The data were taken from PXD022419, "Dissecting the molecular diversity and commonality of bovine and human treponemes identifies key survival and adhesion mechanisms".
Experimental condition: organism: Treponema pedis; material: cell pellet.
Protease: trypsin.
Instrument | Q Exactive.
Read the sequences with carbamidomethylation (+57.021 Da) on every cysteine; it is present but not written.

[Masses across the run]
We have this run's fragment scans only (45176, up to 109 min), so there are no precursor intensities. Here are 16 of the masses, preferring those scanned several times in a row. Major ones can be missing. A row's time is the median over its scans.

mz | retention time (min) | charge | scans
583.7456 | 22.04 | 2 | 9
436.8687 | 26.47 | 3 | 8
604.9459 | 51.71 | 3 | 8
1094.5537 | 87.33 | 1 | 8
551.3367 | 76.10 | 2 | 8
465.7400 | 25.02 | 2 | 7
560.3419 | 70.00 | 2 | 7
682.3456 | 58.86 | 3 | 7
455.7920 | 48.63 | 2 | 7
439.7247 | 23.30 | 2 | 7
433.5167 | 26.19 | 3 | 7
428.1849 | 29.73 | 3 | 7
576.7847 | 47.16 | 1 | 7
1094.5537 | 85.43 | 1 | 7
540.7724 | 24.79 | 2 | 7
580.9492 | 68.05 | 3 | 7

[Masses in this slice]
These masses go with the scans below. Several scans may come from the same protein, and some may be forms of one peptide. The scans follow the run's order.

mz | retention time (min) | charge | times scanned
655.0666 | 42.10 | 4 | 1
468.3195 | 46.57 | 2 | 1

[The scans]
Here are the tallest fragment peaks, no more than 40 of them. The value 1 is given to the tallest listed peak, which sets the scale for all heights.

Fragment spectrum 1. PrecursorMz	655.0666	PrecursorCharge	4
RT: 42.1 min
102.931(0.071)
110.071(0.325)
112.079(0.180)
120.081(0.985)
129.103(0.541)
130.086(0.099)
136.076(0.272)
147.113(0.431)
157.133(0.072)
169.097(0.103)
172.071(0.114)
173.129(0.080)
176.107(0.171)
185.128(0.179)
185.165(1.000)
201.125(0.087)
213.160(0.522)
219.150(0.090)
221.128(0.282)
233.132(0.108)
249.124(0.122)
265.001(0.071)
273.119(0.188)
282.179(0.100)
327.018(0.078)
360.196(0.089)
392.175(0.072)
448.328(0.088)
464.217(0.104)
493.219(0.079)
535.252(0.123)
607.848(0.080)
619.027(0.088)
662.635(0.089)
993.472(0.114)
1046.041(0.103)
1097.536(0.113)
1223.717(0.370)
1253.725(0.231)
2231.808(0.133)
Fragment annotation: none
Putative peptide: unidentified

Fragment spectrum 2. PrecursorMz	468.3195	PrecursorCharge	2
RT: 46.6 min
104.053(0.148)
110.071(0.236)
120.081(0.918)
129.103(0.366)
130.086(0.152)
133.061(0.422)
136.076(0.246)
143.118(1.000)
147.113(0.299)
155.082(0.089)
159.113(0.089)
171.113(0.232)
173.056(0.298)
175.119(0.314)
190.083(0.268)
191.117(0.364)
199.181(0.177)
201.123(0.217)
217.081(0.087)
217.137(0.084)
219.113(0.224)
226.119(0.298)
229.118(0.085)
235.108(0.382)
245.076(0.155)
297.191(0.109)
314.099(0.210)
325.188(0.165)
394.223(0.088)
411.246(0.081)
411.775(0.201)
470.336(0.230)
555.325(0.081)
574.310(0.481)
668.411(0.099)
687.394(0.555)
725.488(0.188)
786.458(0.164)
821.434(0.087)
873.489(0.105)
Fragment annotation: 147.113 y1 +K, 470.336 y4 +PII, 725.488 y7 +AAI, 411.775 y8^2 +P, 129.103 y1-H2O, 130.086 y1-NH3
Putative peptide: IPAAIPIIK
Reliability: high, 90%
Also possible: nothing close

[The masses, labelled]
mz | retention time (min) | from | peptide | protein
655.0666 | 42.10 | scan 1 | unlabelled | -
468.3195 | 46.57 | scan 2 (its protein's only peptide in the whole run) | IPAAIPIIK | Uncharacterized protein (S5ZSC8) (rests on one peptide)